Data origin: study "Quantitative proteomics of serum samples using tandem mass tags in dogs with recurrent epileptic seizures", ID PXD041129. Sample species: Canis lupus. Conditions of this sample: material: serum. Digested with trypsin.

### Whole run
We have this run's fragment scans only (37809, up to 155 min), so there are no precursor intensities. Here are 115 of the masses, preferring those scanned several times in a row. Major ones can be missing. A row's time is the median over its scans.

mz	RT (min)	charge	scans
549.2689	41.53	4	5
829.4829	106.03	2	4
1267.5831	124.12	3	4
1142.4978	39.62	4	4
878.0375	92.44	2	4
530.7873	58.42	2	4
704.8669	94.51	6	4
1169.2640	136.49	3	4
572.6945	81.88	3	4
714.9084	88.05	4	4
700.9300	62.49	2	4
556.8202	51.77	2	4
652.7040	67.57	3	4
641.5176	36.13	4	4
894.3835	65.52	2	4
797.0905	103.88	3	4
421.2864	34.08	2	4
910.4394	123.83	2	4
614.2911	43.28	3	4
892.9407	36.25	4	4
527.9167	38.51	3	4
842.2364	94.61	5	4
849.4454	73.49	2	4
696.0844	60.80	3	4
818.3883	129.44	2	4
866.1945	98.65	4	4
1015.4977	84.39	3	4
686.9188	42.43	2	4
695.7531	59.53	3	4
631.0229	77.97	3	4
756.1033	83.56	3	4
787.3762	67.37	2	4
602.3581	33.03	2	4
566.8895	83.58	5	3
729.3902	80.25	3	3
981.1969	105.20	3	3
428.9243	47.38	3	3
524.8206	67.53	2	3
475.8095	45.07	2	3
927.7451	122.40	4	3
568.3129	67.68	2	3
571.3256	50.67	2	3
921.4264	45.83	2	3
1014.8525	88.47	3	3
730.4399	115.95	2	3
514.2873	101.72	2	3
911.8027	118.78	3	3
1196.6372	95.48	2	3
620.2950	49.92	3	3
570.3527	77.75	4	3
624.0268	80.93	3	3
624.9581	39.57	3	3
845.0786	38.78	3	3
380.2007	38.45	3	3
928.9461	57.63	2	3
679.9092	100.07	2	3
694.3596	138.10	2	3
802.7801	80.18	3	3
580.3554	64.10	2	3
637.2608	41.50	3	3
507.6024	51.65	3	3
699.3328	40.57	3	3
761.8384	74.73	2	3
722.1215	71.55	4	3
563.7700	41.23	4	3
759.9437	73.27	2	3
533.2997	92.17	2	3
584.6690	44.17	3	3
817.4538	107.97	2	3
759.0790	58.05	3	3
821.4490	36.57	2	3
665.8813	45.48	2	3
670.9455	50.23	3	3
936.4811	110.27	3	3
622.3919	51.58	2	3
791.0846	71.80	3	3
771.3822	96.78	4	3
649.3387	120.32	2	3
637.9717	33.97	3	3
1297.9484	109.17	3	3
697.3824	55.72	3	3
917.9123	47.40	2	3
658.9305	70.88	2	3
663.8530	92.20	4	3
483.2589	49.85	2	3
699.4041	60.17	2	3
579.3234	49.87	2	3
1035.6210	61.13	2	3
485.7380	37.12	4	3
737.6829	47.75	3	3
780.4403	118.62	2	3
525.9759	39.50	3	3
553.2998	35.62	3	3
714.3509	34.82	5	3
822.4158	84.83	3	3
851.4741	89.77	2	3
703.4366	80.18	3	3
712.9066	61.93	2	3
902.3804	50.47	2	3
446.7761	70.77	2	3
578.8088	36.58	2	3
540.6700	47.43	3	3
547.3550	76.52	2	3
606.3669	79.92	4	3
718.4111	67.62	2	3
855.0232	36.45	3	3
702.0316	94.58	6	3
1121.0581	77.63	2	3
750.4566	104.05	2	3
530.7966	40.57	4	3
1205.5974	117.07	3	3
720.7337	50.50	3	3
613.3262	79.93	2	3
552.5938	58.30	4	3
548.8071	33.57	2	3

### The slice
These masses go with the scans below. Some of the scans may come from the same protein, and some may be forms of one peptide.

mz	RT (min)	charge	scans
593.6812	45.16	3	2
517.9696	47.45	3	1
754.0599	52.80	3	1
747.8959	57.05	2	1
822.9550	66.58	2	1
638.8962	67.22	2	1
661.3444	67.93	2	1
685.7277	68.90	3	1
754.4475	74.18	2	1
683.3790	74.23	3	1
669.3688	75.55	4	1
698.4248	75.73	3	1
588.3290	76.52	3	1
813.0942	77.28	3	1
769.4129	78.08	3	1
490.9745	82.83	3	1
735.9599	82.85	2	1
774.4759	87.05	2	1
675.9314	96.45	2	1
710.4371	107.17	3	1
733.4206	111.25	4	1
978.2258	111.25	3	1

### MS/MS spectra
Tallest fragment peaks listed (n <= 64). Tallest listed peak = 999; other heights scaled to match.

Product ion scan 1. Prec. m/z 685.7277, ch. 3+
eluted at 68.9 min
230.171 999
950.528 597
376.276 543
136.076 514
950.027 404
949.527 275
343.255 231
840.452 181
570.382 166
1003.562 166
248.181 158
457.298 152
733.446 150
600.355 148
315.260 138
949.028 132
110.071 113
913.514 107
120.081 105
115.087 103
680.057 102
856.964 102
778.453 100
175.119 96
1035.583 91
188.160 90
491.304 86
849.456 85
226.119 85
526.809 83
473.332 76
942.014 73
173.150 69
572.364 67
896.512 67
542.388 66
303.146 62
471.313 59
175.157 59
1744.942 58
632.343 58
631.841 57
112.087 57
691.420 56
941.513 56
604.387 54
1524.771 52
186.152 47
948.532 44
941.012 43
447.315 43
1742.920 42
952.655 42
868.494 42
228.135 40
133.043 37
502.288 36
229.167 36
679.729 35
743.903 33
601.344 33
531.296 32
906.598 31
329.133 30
Call: (+229.16)-LNLYYRPQSSLDK(+229.16)
Reliability: 99%
From: Apolipoprotein B (APOB, A0A8I3S4D1)
Peaks accounted for:
376.28 → y1 +K(+229.16)
491.30 → y2 +D
604.39 → y3 +L
691.42 → y4 +S
778.45 → y5 +S
1003.56 → y7 +PQ
502.29 → y7++
856.96 → y12++
343.26 → b1 +(+229.16)-L
457.30 → b2 +N
570.38 → b3 +L
733.45 → b4 +Y
896.51 → b5 +Y
526.81 → b6++ +R
840.45 → b12++
1035.58 → b6-NH3
315.26 → a1
542.39 → a3
679.73 → precursor-H2O+++
680.06 → precursor-NH3+++
112.09 → imm R-NH3
136.08 → imm Y
230.17 → tag ion

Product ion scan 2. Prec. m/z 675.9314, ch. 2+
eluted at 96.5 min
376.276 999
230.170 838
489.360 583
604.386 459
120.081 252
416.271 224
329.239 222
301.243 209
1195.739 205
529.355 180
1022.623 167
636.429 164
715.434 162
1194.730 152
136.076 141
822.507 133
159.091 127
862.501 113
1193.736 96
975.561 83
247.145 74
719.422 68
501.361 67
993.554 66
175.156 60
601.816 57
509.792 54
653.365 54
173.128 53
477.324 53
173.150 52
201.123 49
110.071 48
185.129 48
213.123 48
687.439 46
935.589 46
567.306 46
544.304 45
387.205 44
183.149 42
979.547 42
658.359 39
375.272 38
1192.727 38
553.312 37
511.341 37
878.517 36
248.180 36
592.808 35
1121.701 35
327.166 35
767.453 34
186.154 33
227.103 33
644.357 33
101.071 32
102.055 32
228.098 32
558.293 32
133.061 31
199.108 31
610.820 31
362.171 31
Call: (+229.16)-VSLWFLK(+229.16)
Reliability: 99%
From: Apolipoprotein B (APOB, A0A8I3S4D1)
Peaks accounted for:
376.28 → y1 +K(+229.16)
489.36 → y2 +L
636.43 → y3 +F
822.51 → y4 +W
935.59 → y5 +L
1022.62 → y6 +S
329.24 → b1 +(+229.16)-V
416.27 → b2 +S
529.36 → b3 +L
715.43 → b4 +W
862.50 → b5 +F
511.34 → b3-H2O
301.24 → a1
501.36 → a3
687.44 → a4
173.13 → int(SL-CO)
201.12 → int(SL)
387.21 → int(SLW)
120.08 → imm F
159.09 → imm W
230.17 → tag ion

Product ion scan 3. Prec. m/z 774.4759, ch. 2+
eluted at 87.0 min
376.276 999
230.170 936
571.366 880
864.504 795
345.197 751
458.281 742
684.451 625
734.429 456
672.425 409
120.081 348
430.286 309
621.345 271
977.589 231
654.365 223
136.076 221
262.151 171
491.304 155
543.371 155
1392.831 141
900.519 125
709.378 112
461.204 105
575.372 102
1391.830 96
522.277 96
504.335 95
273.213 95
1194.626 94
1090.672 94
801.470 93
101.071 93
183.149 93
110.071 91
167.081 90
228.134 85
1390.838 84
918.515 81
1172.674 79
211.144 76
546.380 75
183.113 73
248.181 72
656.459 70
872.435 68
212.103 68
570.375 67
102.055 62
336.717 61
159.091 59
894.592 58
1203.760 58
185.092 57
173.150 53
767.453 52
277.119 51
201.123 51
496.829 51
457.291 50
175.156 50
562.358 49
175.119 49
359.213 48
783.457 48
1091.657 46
Call: (+229.16)-DIILPIYDK(+229.16)
Reliability: 99%
From: Apolipoprotein B (APOB, A0A8I3S4D1)
Peaks accounted for:
376.28 → y1 +K(+229.16)
491.30 → y2 +D
654.37 → y3 +Y
767.45 → y4 +I
864.50 → y5 +P
977.59 → y6 +L
1090.67 → y7 +I
1203.76 → y8 +I
345.20 → b1 +(+229.16)-D
458.28 → b2 +I
571.37 → b3 +I
684.45 → b4 +L
894.59 → b6 +PI
1172.67 → b8 +YD
430.29 → a2
543.37 → a3
656.46 → a4
183.15 → int(LP-CO)
211.14 → int(LP)
136.08 → imm Y
230.17 → tag ion
Likely also present: (+229.16)-EYVLPSFEVQVEPAQK(+229.16), 3+, precursor 774.43. Ions: y2 504.34, b2 522.28, y3 575.37, b3 621.35, y4 672.43, b4 734.43, y5 801.47, b6 918.52, b8 1194.63

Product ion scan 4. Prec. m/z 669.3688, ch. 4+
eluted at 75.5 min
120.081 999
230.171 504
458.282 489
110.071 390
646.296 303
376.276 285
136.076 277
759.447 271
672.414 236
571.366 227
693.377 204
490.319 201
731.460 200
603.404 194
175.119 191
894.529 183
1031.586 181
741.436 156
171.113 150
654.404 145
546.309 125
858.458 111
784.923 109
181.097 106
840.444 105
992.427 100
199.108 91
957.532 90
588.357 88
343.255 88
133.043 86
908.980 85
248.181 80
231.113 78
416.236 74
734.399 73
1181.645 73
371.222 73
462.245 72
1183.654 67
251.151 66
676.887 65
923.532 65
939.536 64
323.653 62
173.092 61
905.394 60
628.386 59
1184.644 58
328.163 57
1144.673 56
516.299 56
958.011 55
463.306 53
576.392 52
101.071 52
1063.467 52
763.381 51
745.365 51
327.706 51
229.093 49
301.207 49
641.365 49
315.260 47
Call: (+229.16)-LDITSPTFTDAHLHYQLNK(+229.16) via the M+2 peak
Reliability: 99%
From: Apolipoprotein B (APOB, A0A8I3S4D1)
Peaks accounted for:
376.28 → y1 +K(+229.16)
490.32 → y2 +N
603.40 → y3 +L
731.46 → y4 +Q
894.53 → y5 +Y
1031.59 → y6 +H
516.30 → y6++
1144.67 → y7 +L
641.37 → y8++ +H
676.89 → y9++ +A
734.40 → y10++ +D
784.92 → y11++ +T
858.46 → y12++ +F
908.98 → y13++ +T
343.26 → b1 +(+229.16)-L
458.28 → b2 +D
571.37 → b3 +I
672.41 → b4 +T
759.45 → b5 +S
654.40 → b4-H2O
741.44 → b5-H2O
939.54 → b7-H2O
315.26 → a1
171.11 → int(PT-CO)
181.10 → int(PT-H2O)
199.11 → int(PT)
251.15 → int(HL)
101.07 → imm Q
110.07 → imm H
120.08 → imm F
136.08 → imm Y
230.17 → tag ion

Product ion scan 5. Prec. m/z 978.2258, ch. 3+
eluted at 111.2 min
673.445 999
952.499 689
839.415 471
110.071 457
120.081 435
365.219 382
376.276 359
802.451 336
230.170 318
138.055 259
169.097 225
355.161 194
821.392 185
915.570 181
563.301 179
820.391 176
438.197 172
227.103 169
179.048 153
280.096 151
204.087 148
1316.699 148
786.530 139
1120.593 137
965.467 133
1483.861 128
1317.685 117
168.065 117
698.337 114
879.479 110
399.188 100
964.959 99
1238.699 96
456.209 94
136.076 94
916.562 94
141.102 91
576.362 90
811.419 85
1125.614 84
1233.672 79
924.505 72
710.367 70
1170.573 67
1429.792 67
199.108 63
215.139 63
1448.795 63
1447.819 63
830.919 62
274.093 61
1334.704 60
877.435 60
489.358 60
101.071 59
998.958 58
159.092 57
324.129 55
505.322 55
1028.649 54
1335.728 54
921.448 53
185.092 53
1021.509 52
Call: (+229.16)-FADFELPAITIPEQTIEIPSIK(+229.16) via the M+2 peak
Reliability: 99%
From: Apolipoprotein B (APOB, A0A8I3S4D1)
Peaks accounted for:
376.28 → y1 +K(+229.16)
489.36 → y2 +I
673.45 → y4 +PS
786.53 → y5 +I
915.57 → y6 +E
1028.65 → y7 +I
1483.86 → y11
563.30 → b3 +(+229.16)-FAD
710.37 → b4 +F
839.42 → b5 +E
952.50 → b6 +L
1120.59 → b8 +PA
1233.67 → b9 +I
1334.70 → b10 +T
1447.82 → b11 +I
821.39 → b5-H2O
1316.70 → b10-H2O
1429.79 → b11-H2O
811.42 → a5
924.51 → a6
141.10 → int(PA-CO)
169.10 → int(PA)
185.09 → int(PS)
199.11 → int(PE-CO)
215.14 → int(IT)
227.10 → int(PE)
355.16 → int(PEQ)
456.21 → int(PEQT)
698.34 → int(PEQTIE)
101.07 → imm Q
120.08 → imm F
230.17 → tag ion

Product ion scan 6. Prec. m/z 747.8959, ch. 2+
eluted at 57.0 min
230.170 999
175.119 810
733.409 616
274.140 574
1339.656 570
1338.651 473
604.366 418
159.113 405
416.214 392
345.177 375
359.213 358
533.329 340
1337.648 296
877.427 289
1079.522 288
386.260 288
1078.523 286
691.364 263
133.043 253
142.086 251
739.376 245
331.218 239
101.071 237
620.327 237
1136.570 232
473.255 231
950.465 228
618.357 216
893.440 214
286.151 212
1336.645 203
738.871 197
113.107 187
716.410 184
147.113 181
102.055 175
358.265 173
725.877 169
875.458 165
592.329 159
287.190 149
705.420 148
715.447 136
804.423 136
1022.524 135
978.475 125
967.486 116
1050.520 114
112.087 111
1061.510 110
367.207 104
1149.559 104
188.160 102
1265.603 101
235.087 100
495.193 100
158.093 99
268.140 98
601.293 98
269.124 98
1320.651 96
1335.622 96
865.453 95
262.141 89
Call: (+229.16)-ENFAGETTLQR
Reliability: 90%
From: Apolipoprotein B (APOB, A0A8I3S4D1)
Peaks accounted for:
175.12 → y1 +R
618.36 → y5
804.42 → y7 +GE
875.46 → y8 +A
1022.52 → y9 +F
1136.57 → y10 +N
359.21 → b1 +(+229.16)-E
473.26 → b2 +N
620.33 → b3 +F
691.36 → b4 +A
877.43 → b6 +GE
978.48 → b7 +T
1079.52 → b8 +T
158.09 → y1-NH3
286.15 → y2-NH3
1061.51 → b8-H2O
331.22 → a1
592.33 → a3
739.38 → precursor-NH3++
101.07 → imm Q
102.06 → imm E
112.09 → imm R-NH3
230.17 → tag ion

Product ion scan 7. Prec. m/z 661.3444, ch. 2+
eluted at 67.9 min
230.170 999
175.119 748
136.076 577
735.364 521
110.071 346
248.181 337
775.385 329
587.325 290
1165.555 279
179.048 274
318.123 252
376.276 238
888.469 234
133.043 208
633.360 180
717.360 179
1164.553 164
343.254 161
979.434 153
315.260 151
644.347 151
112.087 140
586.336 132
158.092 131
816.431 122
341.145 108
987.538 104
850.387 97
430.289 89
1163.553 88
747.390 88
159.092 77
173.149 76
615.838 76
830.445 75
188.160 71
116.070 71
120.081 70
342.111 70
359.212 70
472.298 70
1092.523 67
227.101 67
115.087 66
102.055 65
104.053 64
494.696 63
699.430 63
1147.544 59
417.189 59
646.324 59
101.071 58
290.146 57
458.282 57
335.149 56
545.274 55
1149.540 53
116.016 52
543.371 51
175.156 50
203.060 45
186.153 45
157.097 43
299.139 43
Call: (+229.16)-IEDGMLVC(+57.02)R
Reliability: 99%
From: Apolipoprotein B (APOB, A0A8I3S4D1)
Peaks accounted for:
175.12 → y1 +R
335.15 → y2 +C(+57.02)
735.36 → y6
850.39 → y7 +D
979.43 → y8 +E
343.25 → b1 +(+229.16)-I
472.30 → b2 +E
587.33 → b3 +D
644.35 → b4 +G
775.39 → b5 +M
888.47 → b6 +L
987.54 → b7 +V
158.09 → y1-NH3
318.12 → y2-NH3
417.19 → y3-NH3
315.26 → a1
747.39 → a5
102.06 → imm E
104.05 → imm M
112.09 → imm R-NH3
133.04 → imm C(cam)
230.17 → tag ion

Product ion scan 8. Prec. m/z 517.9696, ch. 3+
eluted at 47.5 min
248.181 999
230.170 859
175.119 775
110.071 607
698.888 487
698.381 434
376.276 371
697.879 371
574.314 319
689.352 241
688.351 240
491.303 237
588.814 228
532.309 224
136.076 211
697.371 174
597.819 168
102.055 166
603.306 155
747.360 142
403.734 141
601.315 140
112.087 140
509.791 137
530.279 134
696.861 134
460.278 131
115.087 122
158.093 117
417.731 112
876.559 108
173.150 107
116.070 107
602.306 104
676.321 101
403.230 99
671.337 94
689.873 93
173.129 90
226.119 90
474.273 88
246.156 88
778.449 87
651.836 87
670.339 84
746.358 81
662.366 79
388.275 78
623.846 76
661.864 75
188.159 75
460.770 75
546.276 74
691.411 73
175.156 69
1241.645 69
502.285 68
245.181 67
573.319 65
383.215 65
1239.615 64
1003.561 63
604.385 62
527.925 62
Compared with scan 1, this peptide measures about 503.27 Da lighter. Shared peaks include that scan's y1, y2, y3, y5, y7 and y7++. Shifted by that mass, divided by the ion's charge: scan 1's b12++ to 588.81 (b8++ here).
Call: (+229.16)-YRPQSSLDK(+229.16)
Reliability: 99%
From: Apolipoprotein B (APOB, A0A8I3S4D1)
Peaks accounted for:
376.28 → y1 +K(+229.16)
491.30 → y2 +D
246.16 → y2++
604.39 → y3 +L
778.45 → y5 +SS
1003.56 → y7 +PQ
502.29 → y7++
588.81 → b8++
474.27 → y2-NH3
532.31 → b2-NH3
112.09 → imm R-NH3
136.08 → imm Y
230.17 → tag ion

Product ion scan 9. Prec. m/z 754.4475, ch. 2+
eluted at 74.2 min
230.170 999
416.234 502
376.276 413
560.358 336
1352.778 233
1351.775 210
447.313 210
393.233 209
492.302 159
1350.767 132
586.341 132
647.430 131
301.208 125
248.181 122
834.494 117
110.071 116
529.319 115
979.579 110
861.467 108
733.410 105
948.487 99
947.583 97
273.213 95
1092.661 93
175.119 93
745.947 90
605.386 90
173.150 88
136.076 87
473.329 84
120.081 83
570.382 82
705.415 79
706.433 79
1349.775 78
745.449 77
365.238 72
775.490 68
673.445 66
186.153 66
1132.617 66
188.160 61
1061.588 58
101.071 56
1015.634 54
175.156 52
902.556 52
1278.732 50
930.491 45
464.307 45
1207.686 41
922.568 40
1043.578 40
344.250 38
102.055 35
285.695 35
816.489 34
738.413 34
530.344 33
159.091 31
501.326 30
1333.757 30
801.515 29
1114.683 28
Call: (+229.16)-ADLGFQSIAK(+229.16)
Reliability: 99%
From: Apolipoprotein B (APOB, A0A8I3S4D1)
Peaks accounted for:
376.28 → y1 +K(+229.16)
447.31 → y2 +A
647.43 → y4 +SI
775.49 → y5 +Q
979.58 → y7 +GF
1092.66 → y8 +L
1207.69 → y9 +D
301.21 → b1 +(+229.16)-A
416.23 → b2 +D
529.32 → b3 +L
586.34 → b4 +G
733.41 → b5 +F
861.47 → b6 +Q
1061.59 → b8 +SI
1132.62 → b9 +A
930.49 → b7-H2O
1043.58 → b8-H2O
273.21 → a1
501.33 → a3
705.42 → a5
745.45 → precursor-H2O++
101.07 → imm Q
120.08 → imm F
230.17 → tag ion
745.95 → precursor-H2O++ isotope

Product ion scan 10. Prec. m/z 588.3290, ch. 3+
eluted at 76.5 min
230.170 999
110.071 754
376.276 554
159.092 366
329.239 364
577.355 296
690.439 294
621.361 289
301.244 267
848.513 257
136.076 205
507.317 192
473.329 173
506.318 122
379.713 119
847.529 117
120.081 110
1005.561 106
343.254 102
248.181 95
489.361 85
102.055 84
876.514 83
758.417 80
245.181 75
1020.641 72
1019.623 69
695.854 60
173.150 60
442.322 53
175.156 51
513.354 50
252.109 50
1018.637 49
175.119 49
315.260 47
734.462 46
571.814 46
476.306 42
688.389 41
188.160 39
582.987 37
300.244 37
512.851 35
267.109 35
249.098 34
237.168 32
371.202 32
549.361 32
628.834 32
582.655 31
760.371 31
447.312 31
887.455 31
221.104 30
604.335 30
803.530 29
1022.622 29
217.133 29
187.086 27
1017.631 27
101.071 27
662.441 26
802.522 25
Call: (+229.16)-IYAIWEHNMK(+229.16)
Reliability: 99%
From: Apolipoprotein B (APOB, A0A8I3S4D1)
Peaks accounted for:
376.28 → y1 +K(+229.16)
507.32 → y2 +M
621.36 → y3 +N
758.42 → y4 +H
379.71 → y4++
887.46 → y5 +E
343.25 → b1 +(+229.16)-I
506.32 → b2 +Y
577.36 → b3 +A
690.44 → b4 +I
876.51 → b5 +W
1005.56 → b6 +E
571.81 → b7++ +H
628.83 → b8++ +N
604.34 → y3-NH3
371.20 → y4-NH3++
315.26 → a1
549.36 → a3
662.44 → a4
582.66 → precursor-NH3+++
249.10 → int(EH-H2O)
252.11 → int(HN)
267.11 → int(EH)
102.06 → imm E
110.07 → imm H
136.08 → imm Y
159.09 → imm W
230.17 → tag ion
582.99 → precursor-NH3+++ isotope

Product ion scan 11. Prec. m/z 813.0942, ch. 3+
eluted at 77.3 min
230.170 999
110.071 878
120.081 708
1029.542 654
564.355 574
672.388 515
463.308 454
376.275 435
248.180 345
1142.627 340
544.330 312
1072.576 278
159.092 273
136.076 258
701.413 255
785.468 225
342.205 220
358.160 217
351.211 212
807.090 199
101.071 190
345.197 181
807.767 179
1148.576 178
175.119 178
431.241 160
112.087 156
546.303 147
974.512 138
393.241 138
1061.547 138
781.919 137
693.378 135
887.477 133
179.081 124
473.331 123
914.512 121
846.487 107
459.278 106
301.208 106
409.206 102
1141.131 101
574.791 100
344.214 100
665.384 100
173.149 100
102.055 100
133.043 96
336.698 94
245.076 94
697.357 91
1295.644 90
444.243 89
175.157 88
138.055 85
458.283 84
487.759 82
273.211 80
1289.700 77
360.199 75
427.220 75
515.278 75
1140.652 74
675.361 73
Call: (+229.16)-NSLQLEDLFSSSGEHTSK(+229.16)
Reliability: 99%
From: Apolipoprotein B (APOB, A0A8I3S4D1)
Peaks accounted for:
376.28 → y1 +K(+229.16)
463.31 → y2 +S
564.36 → y3 +T
701.41 → y4 +H
351.21 → y4++
887.48 → y6 +GE
444.24 → y6++
974.51 → y7 +S
487.76 → y7++
1061.55 → y8 +S
1148.58 → y9 +S
574.79 → y9++
1295.64 → y10 +F
344.21 → b1 +(+229.16)-N
431.24 → b2 +S
544.33 → b3 +L
672.39 → b4 +Q
785.47 → b5 +L
914.51 → b6 +E
1029.54 → b7 +D
1142.63 → b8 +L
1289.70 → b9 +F
342.21 → y4-H2O++
807.09 → precursor-H2O+++
245.08 → int(ED)
358.16 → int(LED)
101.07 → imm Q
102.06 → imm E
110.07 → imm H
120.08 → imm F
230.17 → tag ion

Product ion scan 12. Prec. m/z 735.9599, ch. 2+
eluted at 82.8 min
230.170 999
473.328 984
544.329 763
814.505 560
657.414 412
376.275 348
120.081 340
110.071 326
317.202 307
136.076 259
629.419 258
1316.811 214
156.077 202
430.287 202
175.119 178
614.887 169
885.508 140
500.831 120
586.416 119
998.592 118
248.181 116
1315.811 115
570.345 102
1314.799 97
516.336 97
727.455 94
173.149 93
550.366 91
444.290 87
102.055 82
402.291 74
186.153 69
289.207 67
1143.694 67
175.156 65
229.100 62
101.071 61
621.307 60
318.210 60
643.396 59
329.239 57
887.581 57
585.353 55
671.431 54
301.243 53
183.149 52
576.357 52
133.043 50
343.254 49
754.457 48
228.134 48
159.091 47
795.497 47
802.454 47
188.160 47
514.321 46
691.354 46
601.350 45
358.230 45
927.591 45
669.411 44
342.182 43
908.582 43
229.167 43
Call: (+229.16)-SLNIPMLPK(+229.16)
Reliability: 99%
From: Apolipoprotein B (APOB, A0A8I3S4D1)
Peaks accounted for:
376.28 → y1 +K(+229.16)
473.33 → y2 +P
586.42 → y3 +L
814.51 → y5 +PM
927.59 → y6 +I
317.20 → b1 +(+229.16)-S
430.29 → b2 +L
544.33 → b3 +N
657.41 → b4 +I
885.51 → b6 +PM
998.59 → b7 +L
289.21 → a1
402.29 → a2
516.34 → a3
629.42 → a4
228.13 → int(LN)
229.10 → int(PM)
342.18 → int(IPM)
230.17 → tag ion

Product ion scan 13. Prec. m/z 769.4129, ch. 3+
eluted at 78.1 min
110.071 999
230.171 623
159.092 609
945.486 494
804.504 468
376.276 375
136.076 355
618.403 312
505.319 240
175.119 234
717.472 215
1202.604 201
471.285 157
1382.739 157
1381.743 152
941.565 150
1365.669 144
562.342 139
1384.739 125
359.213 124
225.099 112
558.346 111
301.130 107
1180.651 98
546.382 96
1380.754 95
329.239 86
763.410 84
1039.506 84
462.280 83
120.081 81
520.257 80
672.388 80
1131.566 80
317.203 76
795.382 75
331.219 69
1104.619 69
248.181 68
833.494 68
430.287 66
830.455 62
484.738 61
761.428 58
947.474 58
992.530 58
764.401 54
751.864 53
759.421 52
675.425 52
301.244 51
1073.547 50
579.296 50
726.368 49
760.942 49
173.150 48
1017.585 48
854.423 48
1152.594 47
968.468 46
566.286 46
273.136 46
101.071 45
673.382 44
Call: (+229.16)-SLQNSADWAYHSVLEK(+229.16)
Reliability: 99%
From: Apolipoprotein B (APOB, A0A8I3S4D1)
Peaks accounted for:
376.28 → y1 +K(+229.16)
505.32 → y2 +E
618.40 → y3 +L
717.47 → y4 +V
804.50 → y5 +S
941.57 → y6 +H
471.29 → y6++
1104.62 → y7 +Y
317.20 → b1 +(+229.16)-S
430.29 → b2 +L
558.35 → b3 +Q
672.39 → b4 +N
759.42 → b5 +S
830.46 → b6 +A
945.49 → b7 +D
1131.57 → b8 +W
1202.60 → b9 +A
1365.67 → b10 +Y
751.86 → b11++ +H
795.38 → b12++ +S
462.28 → y6-H2O++
763.41 → precursor-H2O+++
225.10 → int(HS)
273.14 → int(YH-CO)
301.13 → int(YH)
101.07 → imm Q
110.07 → imm H
136.08 → imm Y
159.09 → imm W
230.17 → tag ion

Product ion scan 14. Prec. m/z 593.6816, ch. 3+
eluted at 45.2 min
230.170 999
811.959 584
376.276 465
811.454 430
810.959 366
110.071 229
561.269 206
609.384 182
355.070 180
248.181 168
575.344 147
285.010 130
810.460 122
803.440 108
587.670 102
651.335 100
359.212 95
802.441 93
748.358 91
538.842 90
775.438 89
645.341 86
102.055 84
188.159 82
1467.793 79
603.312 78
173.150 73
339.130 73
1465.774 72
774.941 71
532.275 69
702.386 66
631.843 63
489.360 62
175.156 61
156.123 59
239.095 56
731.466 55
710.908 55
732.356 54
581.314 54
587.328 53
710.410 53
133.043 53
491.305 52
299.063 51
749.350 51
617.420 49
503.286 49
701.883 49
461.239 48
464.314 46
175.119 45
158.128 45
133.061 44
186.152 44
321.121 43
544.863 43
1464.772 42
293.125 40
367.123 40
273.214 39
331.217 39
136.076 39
Call: (+229.16)-ESDEK(+229.16)NQIK(+229.16) via the M+1 peak
Reliability: 99%
From: Apolipoprotein B (APOB, A0A8I3S4D1)
Peaks accounted for:
376.28 → y1 +K(+229.16)
489.36 → y2 +I
617.42 → y3 +Q
731.47 → y4 +N
544.86 → y5++ +K(+229.16)
609.38 → y6++ +E
710.41 → y8++ +SD
359.21 → b1 +(+229.16)-E
561.27 → b3 +SD
581.31 → b6++ +EK(+229.16)N
645.34 → b7++ +Q
701.88 → b8++ +I
331.22 → a1
587.67 → precursor-NH3+++
102.06 → imm E
230.17 → tag ion
702.39 → b8++ isotope
710.91 → y8++ isotope

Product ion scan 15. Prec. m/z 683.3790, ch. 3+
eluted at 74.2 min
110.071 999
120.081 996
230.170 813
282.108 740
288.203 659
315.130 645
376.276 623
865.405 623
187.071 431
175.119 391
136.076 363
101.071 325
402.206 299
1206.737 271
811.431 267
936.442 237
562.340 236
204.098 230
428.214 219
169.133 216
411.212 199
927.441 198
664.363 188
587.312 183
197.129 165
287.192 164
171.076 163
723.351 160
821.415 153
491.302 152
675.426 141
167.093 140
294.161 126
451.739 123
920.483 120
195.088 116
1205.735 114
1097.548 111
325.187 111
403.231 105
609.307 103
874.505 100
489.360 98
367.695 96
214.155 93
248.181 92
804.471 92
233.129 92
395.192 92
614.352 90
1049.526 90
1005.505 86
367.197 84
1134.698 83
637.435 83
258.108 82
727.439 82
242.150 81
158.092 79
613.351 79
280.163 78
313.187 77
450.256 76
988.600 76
Call: (+229.16)-GYHFSVPVQELADK(+229.16)
Reliability: 99%
From: Apolipoprotein B (APOB, A0A8I3S4D1)
Peaks accounted for:
376.28 → y1 +K(+229.16)
491.30 → y2 +D
562.34 → y3 +A
675.43 → y4 +L
804.47 → y5 +E
287.19 → b1 +(+229.16)-G
450.26 → b2 +Y
587.31 → b3 +H
294.16 → b3++
367.70 → b4++ +F
821.42 → b5 +S
411.21 → b5++
920.48 → b6 +V
402.21 → b5-H2O++
451.74 → b6-H2O++
325.19 → int(PVQ)
101.07 → imm Q
110.07 → imm H
120.08 → imm F
136.08 → imm Y
230.17 → tag ion

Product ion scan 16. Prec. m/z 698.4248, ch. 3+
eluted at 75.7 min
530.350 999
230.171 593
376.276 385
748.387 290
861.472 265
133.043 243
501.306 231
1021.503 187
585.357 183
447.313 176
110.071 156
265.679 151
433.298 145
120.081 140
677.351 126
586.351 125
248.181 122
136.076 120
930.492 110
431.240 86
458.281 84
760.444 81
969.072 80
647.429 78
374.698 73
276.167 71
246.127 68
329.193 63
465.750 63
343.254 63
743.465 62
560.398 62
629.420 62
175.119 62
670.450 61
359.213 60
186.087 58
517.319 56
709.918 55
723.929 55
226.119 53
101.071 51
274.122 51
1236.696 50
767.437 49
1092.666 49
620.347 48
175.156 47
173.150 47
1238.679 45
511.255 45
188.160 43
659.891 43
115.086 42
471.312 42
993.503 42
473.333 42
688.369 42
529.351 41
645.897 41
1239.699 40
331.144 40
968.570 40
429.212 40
Relative to scan 9, this peptide measures about 585.37 Da heavier. The peaks in common include scan 9's y1, y2, y4 and y8.
Call: (+229.16)-IDK(+229.16)ADLGFQSIAK(+229.16)
Reliability: 99%
From: Apolipoprotein B (APOB, A0A8I3S4D1)
Peaks accounted for:
376.28 → y1 +K(+229.16)
447.31 → y2 +A
560.40 → y3 +I
647.43 → y4 +S
1092.67 → y8
343.25 → b1 +(+229.16)-I
458.28 → b2 +D
501.31 → b5++ +K(+229.16)AD
659.89 → b8++ +LGF
723.93 → b9++ +Q
767.44 → b10++ +S
629.42 → y4-H2O
101.07 → imm Q
120.08 → imm F
230.17 → tag ion

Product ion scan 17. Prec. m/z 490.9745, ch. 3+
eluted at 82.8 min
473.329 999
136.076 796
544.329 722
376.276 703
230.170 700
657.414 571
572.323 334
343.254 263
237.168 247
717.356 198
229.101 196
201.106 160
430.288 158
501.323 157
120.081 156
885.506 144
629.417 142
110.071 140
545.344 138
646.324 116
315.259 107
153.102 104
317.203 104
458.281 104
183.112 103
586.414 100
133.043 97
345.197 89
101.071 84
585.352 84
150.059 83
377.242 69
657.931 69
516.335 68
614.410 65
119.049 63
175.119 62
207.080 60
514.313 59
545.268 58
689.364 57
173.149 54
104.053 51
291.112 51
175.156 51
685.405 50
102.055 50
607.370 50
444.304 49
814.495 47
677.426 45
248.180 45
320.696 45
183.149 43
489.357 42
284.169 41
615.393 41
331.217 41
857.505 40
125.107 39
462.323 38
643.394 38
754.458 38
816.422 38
The same neutral mass as scan 12, at another charge and at about the same time. Recurring here: scan 12's b1, b2, b3, b4, b6, y1, y2 and y3.
Call: (+229.16)-SLNIPMLPK(+229.16)
Reliability: 99%
From: Apolipoprotein B (APOB, A0A8I3S4D1)
Peaks accounted for:
376.28 → y1 +K(+229.16)
473.33 → y2 +P
237.17 → y2++
586.41 → y3 +L
317.20 → b1 +(+229.16)-S
430.29 → b2 +L
544.33 → b3 +N
657.41 → b4 +I
885.51 → b6 +PM
516.34 → a3
629.42 → a4
201.11 → int(PM-CO)
229.10 → int(PM)
104.05 → imm M
230.17 → tag ion

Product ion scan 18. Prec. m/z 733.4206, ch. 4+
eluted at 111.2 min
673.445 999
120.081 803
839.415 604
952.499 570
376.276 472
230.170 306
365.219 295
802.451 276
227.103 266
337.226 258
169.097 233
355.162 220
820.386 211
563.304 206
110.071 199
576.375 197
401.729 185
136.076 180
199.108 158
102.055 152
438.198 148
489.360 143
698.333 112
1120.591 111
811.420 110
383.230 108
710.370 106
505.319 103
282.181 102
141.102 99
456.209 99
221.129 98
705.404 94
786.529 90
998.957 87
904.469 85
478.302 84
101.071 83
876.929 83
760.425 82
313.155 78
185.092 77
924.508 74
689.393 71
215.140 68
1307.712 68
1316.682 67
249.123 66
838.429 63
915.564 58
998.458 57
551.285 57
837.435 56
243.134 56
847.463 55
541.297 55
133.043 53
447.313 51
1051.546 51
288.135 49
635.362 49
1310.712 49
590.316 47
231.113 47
Call: (+229.16)-FADFELPAITIPEQTIEIPSIK(+229.16)
Reliability: 90%
From: Apolipoprotein B (APOB, A0A8I3S4D1)
Peaks accounted for:
376.28 → y1 +K(+229.16)
489.36 → y2 +I
673.45 → y4 +PS
337.23 → y4++
786.53 → y5 +I
915.56 → y6 +E
563.30 → b3 +(+229.16)-FAD
710.37 → b4 +F
839.42 → b5 +E
952.50 → b6 +L
1120.59 → b8 +PA
811.42 → a5
924.51 → a6
141.10 → int(PA-CO)
169.10 → int(PA)
185.09 → int(PS)
199.11 → int(PE-CO)
215.14 → int(IT)
227.10 → int(PE)
243.13 → int(EL)
282.18 → int(LPA)
355.16 → int(PEQ)
383.23 → int(PAIT)
456.21 → int(PEQT)
698.33 → int(PEQTIE)
101.07 → imm Q
102.06 → imm E
120.08 → imm F
230.17 → tag ion

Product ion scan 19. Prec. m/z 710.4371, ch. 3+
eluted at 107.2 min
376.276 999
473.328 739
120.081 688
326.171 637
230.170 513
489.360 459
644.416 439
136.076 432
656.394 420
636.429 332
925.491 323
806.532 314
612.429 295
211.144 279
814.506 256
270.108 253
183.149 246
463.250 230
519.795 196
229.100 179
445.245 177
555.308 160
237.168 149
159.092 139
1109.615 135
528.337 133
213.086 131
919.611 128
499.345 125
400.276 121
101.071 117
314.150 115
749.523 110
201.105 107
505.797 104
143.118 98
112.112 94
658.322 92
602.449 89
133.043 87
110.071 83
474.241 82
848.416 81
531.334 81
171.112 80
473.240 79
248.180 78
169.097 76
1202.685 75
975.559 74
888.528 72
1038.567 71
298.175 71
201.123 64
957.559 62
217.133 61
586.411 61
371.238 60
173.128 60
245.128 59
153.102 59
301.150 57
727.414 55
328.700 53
Compared with scan 12, this peptide measures about 658.38 Da heavier. Shared peaks include scan 12's y1, y2, y3 and y5.
Call: (+229.16)-LSTLPFSLNIPMLPK(+229.16)
Reliability: 90%
From: Apolipoprotein B (APOB, A0A8I3S4D1)
Peaks accounted for:
376.28 → y1 +K(+229.16)
473.33 → y2 +P
237.17 → y2++
586.41 → y3 +L
814.51 → y5 +PM
531.33 → b3 +(+229.16)-LST
644.42 → b4 +L
888.53 → b6 +PF
1202.69 → b9 +SLN
957.56 → b7-H2O
445.25 → int(LPFS)
120.08 → imm F
230.17 → tag ion

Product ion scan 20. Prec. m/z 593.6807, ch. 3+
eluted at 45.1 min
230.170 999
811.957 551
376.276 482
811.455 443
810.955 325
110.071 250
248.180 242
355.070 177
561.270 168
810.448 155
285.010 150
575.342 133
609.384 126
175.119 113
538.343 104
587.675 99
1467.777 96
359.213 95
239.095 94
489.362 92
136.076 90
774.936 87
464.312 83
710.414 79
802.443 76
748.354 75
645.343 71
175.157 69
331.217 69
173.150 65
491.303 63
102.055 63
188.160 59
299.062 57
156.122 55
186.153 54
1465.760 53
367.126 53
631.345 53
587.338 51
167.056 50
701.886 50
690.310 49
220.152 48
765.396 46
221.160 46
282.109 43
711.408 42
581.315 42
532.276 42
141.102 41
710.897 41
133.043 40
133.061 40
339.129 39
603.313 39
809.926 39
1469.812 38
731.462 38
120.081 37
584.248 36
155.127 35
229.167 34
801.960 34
Call: (+229.16)-ESDEK(+229.16)NQIK(+229.16) via the M+1 peak
Reliability: 99%
From: Apolipoprotein B (APOB, A0A8I3S4D1)
Peaks accounted for:
376.28 → y1 +K(+229.16)
489.36 → y2 +I
731.46 → y4 +NQ
609.38 → y6++ +EK(+229.16)
710.41 → y8++ +SD
359.21 → b1 +(+229.16)-E
561.27 → b3 +SD
690.31 → b4 +E
581.32 → b6++ +K(+229.16)N
645.34 → b7++ +Q
701.89 → b8++ +I
331.22 → a1
587.34 → precursor-H2O+++
587.68 → precursor-NH3+++
102.06 → imm E
230.17 → tag ion

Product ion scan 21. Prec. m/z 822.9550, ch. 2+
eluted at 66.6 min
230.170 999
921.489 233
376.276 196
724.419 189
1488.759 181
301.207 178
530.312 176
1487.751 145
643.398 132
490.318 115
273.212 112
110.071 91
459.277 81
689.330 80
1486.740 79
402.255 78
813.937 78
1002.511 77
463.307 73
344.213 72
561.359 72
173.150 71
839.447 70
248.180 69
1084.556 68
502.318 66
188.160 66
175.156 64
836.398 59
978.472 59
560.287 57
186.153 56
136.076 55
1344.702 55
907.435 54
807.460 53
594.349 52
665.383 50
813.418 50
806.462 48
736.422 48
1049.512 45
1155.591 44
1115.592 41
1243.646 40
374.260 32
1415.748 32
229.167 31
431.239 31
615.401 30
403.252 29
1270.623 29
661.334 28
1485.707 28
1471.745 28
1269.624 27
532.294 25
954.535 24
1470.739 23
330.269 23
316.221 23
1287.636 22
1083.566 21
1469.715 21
Call: (+229.16)-ATGALYDYANK(+229.16)
Reliability: 99%
From: Apolipoprotein B (APOB, A0A8I3S4D1)
Peaks accounted for:
376.28 → y1 +K(+229.16)
490.32 → y2 +N
561.36 → y3 +A
724.42 → y4 +Y
839.45 → y5 +D
1002.51 → y6 +Y
1115.59 → y7 +L
1243.65 → y9 +GA
1344.70 → y10 +T
301.21 → b1 +(+229.16)-A
402.26 → b2 +T
459.28 → b3 +G
530.31 → b4 +A
643.40 → b5 +L
806.46 → b6 +Y
921.49 → b7 +D
1084.56 → b8 +Y
1155.59 → b9 +A
1269.62 → b10 +N
273.21 → a1
374.26 → a2
502.32 → a4
615.40 → a5
136.08 → imm Y
230.17 → tag ion
1270.62 → b10 isotope
Likely also present: (+229.16)-NSEEFAAAMSK(+229.16), 2+, precursor 821.93. Ions: y2 463.31, b3 560.29, y3 594.35, y4 665.38, b4 689.33, y5 736.42, y6 807.46, b5 836.40, b6 907.44, y7 954.54, b7 978.47, b8 1049.51, y8 1083.57

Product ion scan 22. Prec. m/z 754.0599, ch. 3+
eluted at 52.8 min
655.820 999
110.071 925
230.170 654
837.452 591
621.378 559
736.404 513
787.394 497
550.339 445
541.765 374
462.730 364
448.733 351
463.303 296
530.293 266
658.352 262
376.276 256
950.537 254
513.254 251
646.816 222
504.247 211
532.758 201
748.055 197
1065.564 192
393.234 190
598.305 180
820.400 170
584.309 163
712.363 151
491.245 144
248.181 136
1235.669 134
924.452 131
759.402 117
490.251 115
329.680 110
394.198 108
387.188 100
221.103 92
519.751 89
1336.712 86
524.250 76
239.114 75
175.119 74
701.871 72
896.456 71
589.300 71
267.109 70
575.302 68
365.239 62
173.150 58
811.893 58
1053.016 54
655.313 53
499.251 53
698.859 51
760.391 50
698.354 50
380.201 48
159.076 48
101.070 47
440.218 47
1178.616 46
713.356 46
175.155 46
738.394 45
Call: (+229.16)-YHQEHTGLDLTDASSK(+229.16)
Reliability: 99%
From: Apolipoprotein B (APOB, A0A8I3S4D1)
Peaks accounted for:
376.28 → y1 +K(+229.16)
463.30 → y2 +S
550.34 → y3 +S
621.38 → y4 +A
736.40 → y5 +D
837.45 → y6 +T
950.54 → y7 +L
1065.56 → y8 +D
1235.67 → y10 +GL
1336.71 → y11 +T
393.23 → b1 +(+229.16)-Y
530.29 → b2 +H
658.35 → b3 +Q
329.68 → b3++
787.39 → b4 +E
394.20 → b4++
924.45 → b5 +H
462.73 → b5++
513.25 → b6++ +T
541.77 → b7++ +G
598.31 → b8++ +L
655.82 → b9++ +D
712.36 → b10++ +L
820.40 → b12++ +TD
504.25 → b6-H2O++
532.76 → b7-H2O++
589.30 → b8-H2O++
646.82 → b9-H2O++
811.89 → b12-NH3++
365.24 → a1
759.40 → a4
896.46 → a5
748.06 → precursor-H2O+++
159.08 → int(TG)
221.10 → int(HT-H2O)
239.11 → int(HT)
267.11 → int(EH)
387.19 → int(TGLD)
101.07 → imm Q
110.07 → imm H
230.17 → tag ion

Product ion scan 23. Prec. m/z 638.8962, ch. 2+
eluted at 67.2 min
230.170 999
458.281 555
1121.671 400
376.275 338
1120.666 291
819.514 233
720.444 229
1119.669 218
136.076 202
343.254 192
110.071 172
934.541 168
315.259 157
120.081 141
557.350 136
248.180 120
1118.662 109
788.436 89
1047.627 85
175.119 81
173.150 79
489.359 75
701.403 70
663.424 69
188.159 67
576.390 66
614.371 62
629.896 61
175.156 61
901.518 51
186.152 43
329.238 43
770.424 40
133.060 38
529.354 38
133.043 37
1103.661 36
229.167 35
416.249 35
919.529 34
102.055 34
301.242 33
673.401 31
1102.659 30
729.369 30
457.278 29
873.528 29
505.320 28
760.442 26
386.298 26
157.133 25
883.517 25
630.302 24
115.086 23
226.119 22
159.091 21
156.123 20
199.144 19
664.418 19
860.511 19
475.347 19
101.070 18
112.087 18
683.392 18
Call: (+229.16)-LDVGSSLK(+229.16)
Reliability: 99%
From: Apolipoprotein B (APOB, A0A8I3S4D1)
Peaks accounted for:
376.28 → y1 +K(+229.16)
489.36 → y2 +L
576.39 → y3 +S
663.42 → y4 +S
720.44 → y5 +G
819.51 → y6 +V
934.54 → y7 +D
343.25 → b1 +(+229.16)-L
458.28 → b2 +D
557.35 → b3 +V
614.37 → b4 +G
701.40 → b5 +S
788.44 → b6 +S
901.52 → b7 +L
683.39 → b5-H2O
770.42 → b6-H2O
883.52 → b7-H2O
315.26 → a1
529.35 → a3
760.44 → a6
873.53 → a7
629.90 → precursor-H2O++
230.17 → tag ion

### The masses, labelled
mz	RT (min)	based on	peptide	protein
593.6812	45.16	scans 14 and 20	(+229.16)-ESDEK(+229.16)NQIK(+229.16) via the M+1 peak	APOB
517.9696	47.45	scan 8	(+229.16)-YRPQSSLDK(+229.16)	APOB
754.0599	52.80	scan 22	(+229.16)-YHQEHTGLDLTDASSK(+229.16)	APOB
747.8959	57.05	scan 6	(+229.16)-ENFAGETTLQR	APOB
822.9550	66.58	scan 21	(+229.16)-ATGALYDYANK(+229.16)	APOB
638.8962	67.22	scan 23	(+229.16)-LDVGSSLK(+229.16)	APOB
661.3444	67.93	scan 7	(+229.16)-IEDGMLVC(+57.02)R	APOB
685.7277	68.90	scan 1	(+229.16)-LNLYYRPQSSLDK(+229.16)	APOB
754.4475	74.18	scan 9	(+229.16)-ADLGFQSIAK(+229.16)	APOB
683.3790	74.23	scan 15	(+229.16)-GYHFSVPVQELADK(+229.16)	APOB
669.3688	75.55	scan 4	(+229.16)-LDITSPTFTDAHLHYQLNK(+229.16) via the M+2 peak	APOB
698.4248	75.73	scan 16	(+229.16)-IDK(+229.16)ADLGFQSIAK(+229.16)	APOB
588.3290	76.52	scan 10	(+229.16)-IYAIWEHNMK(+229.16)	APOB
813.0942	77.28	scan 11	(+229.16)-NSLQLEDLFSSSGEHTSK(+229.16)	APOB
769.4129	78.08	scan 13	(+229.16)-SLQNSADWAYHSVLEK(+229.16)	APOB
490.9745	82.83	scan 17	(+229.16)-SLNIPMLPK(+229.16)	APOB
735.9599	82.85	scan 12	(+229.16)-SLNIPMLPK(+229.16)	APOB
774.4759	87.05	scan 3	(+229.16)-DIILPIYDK(+229.16)	APOB
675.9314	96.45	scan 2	(+229.16)-VSLWFLK(+229.16)	APOB
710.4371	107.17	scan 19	(+229.16)-LSTLPFSLNIPMLPK(+229.16)	APOB
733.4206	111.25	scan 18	(+229.16)-FADFELPAITIPEQTIEIPSIK(+229.16)	APOB
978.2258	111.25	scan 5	(+229.16)-FADFELPAITIPEQTIEIPSIK(+229.16) via the M+2 peak	APOB

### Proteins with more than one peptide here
- Scans 1, 2, 3, 4, 5, 6, 7, 8, 9, 10, 11, 12, 13, 14, 15, 16, 17, 18, 19, 20, 21, 22 and 23: 20 peptides of Apolipoprotein B (APOB, A0A8I3S4D1). These scans cover residues 3418-3456, 3529-3552, 3586-3599, 3644-3658, 3717-3738, 3806-3814, 3846-3864, 3892-3904, 3917-3925, 3947-3973 and 3977-4005 of its 4446 residues.